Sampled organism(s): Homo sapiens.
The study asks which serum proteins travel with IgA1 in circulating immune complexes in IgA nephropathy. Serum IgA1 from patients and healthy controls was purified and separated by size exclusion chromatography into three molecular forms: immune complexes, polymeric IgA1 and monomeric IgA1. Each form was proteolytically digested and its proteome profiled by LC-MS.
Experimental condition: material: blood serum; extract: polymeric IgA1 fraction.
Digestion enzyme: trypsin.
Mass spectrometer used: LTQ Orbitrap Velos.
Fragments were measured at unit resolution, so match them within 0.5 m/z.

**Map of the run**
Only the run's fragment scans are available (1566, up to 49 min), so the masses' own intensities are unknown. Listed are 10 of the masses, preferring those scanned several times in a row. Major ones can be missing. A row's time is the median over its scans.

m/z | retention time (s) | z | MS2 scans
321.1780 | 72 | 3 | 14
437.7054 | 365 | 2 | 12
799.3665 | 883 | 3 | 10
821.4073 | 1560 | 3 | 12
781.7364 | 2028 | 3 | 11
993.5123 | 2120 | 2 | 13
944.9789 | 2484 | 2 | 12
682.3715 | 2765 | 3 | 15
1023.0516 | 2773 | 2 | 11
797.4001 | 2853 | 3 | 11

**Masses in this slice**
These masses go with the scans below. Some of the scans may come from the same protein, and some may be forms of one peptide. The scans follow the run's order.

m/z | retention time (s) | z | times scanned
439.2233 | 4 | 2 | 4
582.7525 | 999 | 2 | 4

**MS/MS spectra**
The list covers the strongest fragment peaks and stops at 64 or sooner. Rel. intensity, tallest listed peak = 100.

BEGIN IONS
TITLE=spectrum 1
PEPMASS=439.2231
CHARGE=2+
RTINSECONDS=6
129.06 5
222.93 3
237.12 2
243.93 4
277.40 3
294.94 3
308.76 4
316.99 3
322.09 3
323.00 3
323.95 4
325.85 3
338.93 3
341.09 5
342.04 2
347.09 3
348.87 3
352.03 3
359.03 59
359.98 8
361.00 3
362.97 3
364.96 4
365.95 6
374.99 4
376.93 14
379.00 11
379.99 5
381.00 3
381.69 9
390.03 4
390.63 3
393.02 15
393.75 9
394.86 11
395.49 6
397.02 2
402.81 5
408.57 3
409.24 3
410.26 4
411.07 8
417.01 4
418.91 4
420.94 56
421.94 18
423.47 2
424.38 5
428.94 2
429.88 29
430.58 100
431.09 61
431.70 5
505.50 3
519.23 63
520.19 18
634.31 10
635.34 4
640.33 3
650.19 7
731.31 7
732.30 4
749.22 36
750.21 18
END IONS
Candidate sequences:
- FQTAADPK - 40%
- KDDDKTR - 5%
More than one peptide fits the precursor and some of the fragments.
Peaks accounted for under the best match:
* 359.03 = y3
* 376.93 = b3
* 519.23 = b5
* 634.31 = b6
* 731.31 = b7
* 129.06 = y1-H2O
* 430.58 = parent-H2O++
* 359.98 = y3 isotope
* 520.19 = b5 isotope
* 635.34 = b6 isotope
* 732.30 = b7 isotope

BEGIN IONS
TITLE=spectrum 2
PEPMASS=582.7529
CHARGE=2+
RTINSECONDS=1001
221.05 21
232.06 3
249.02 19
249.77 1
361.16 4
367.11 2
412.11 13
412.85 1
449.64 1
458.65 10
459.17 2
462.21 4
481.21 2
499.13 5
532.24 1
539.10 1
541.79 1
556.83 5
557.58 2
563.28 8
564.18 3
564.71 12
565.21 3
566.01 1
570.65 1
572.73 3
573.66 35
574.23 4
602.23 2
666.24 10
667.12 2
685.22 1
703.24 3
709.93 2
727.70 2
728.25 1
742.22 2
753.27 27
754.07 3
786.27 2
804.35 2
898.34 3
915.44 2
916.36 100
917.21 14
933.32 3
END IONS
Candidate sequences:
- TFYSCTTEGR - 99%
Peaks accounted for:
* 232.06 = y2
* 361.16 = y3
* 462.21 = y4
* 563.28 = y5
* 666.24 = y6
* 753.27 = y7
* 916.36 = y8
* 458.65 = y8++
* 249.02 = b2
* 412.11 = b3
* 499.13 = b4
* 602.23 = b5
* 703.24 = b6
* 933.32 = b8
* 898.34 = y8-H2O
* 221.05 = a2
* 573.66 = parent-H2O++
* 564.18 = y5 isotope
* 667.12 = y6 isotope
* 754.07 = y7 isotope
* 917.21 = y8 isotope

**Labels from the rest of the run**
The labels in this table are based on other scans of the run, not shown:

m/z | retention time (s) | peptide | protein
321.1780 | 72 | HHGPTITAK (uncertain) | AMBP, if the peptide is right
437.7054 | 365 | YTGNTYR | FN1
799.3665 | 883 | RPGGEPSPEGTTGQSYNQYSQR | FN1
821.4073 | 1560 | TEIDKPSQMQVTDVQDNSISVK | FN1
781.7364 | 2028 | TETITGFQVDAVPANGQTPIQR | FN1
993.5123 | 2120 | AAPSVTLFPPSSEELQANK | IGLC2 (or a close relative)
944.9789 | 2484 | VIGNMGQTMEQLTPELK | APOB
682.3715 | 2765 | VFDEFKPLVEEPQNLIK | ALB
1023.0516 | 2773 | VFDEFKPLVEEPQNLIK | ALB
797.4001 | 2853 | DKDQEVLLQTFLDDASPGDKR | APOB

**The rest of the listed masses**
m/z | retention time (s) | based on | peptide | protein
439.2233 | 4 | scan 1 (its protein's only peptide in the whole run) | FQTAADPK (only a guess) | ABCA13, if the peptide is right (rests on one peptide)
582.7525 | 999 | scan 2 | TFYSCTTEGR | FN1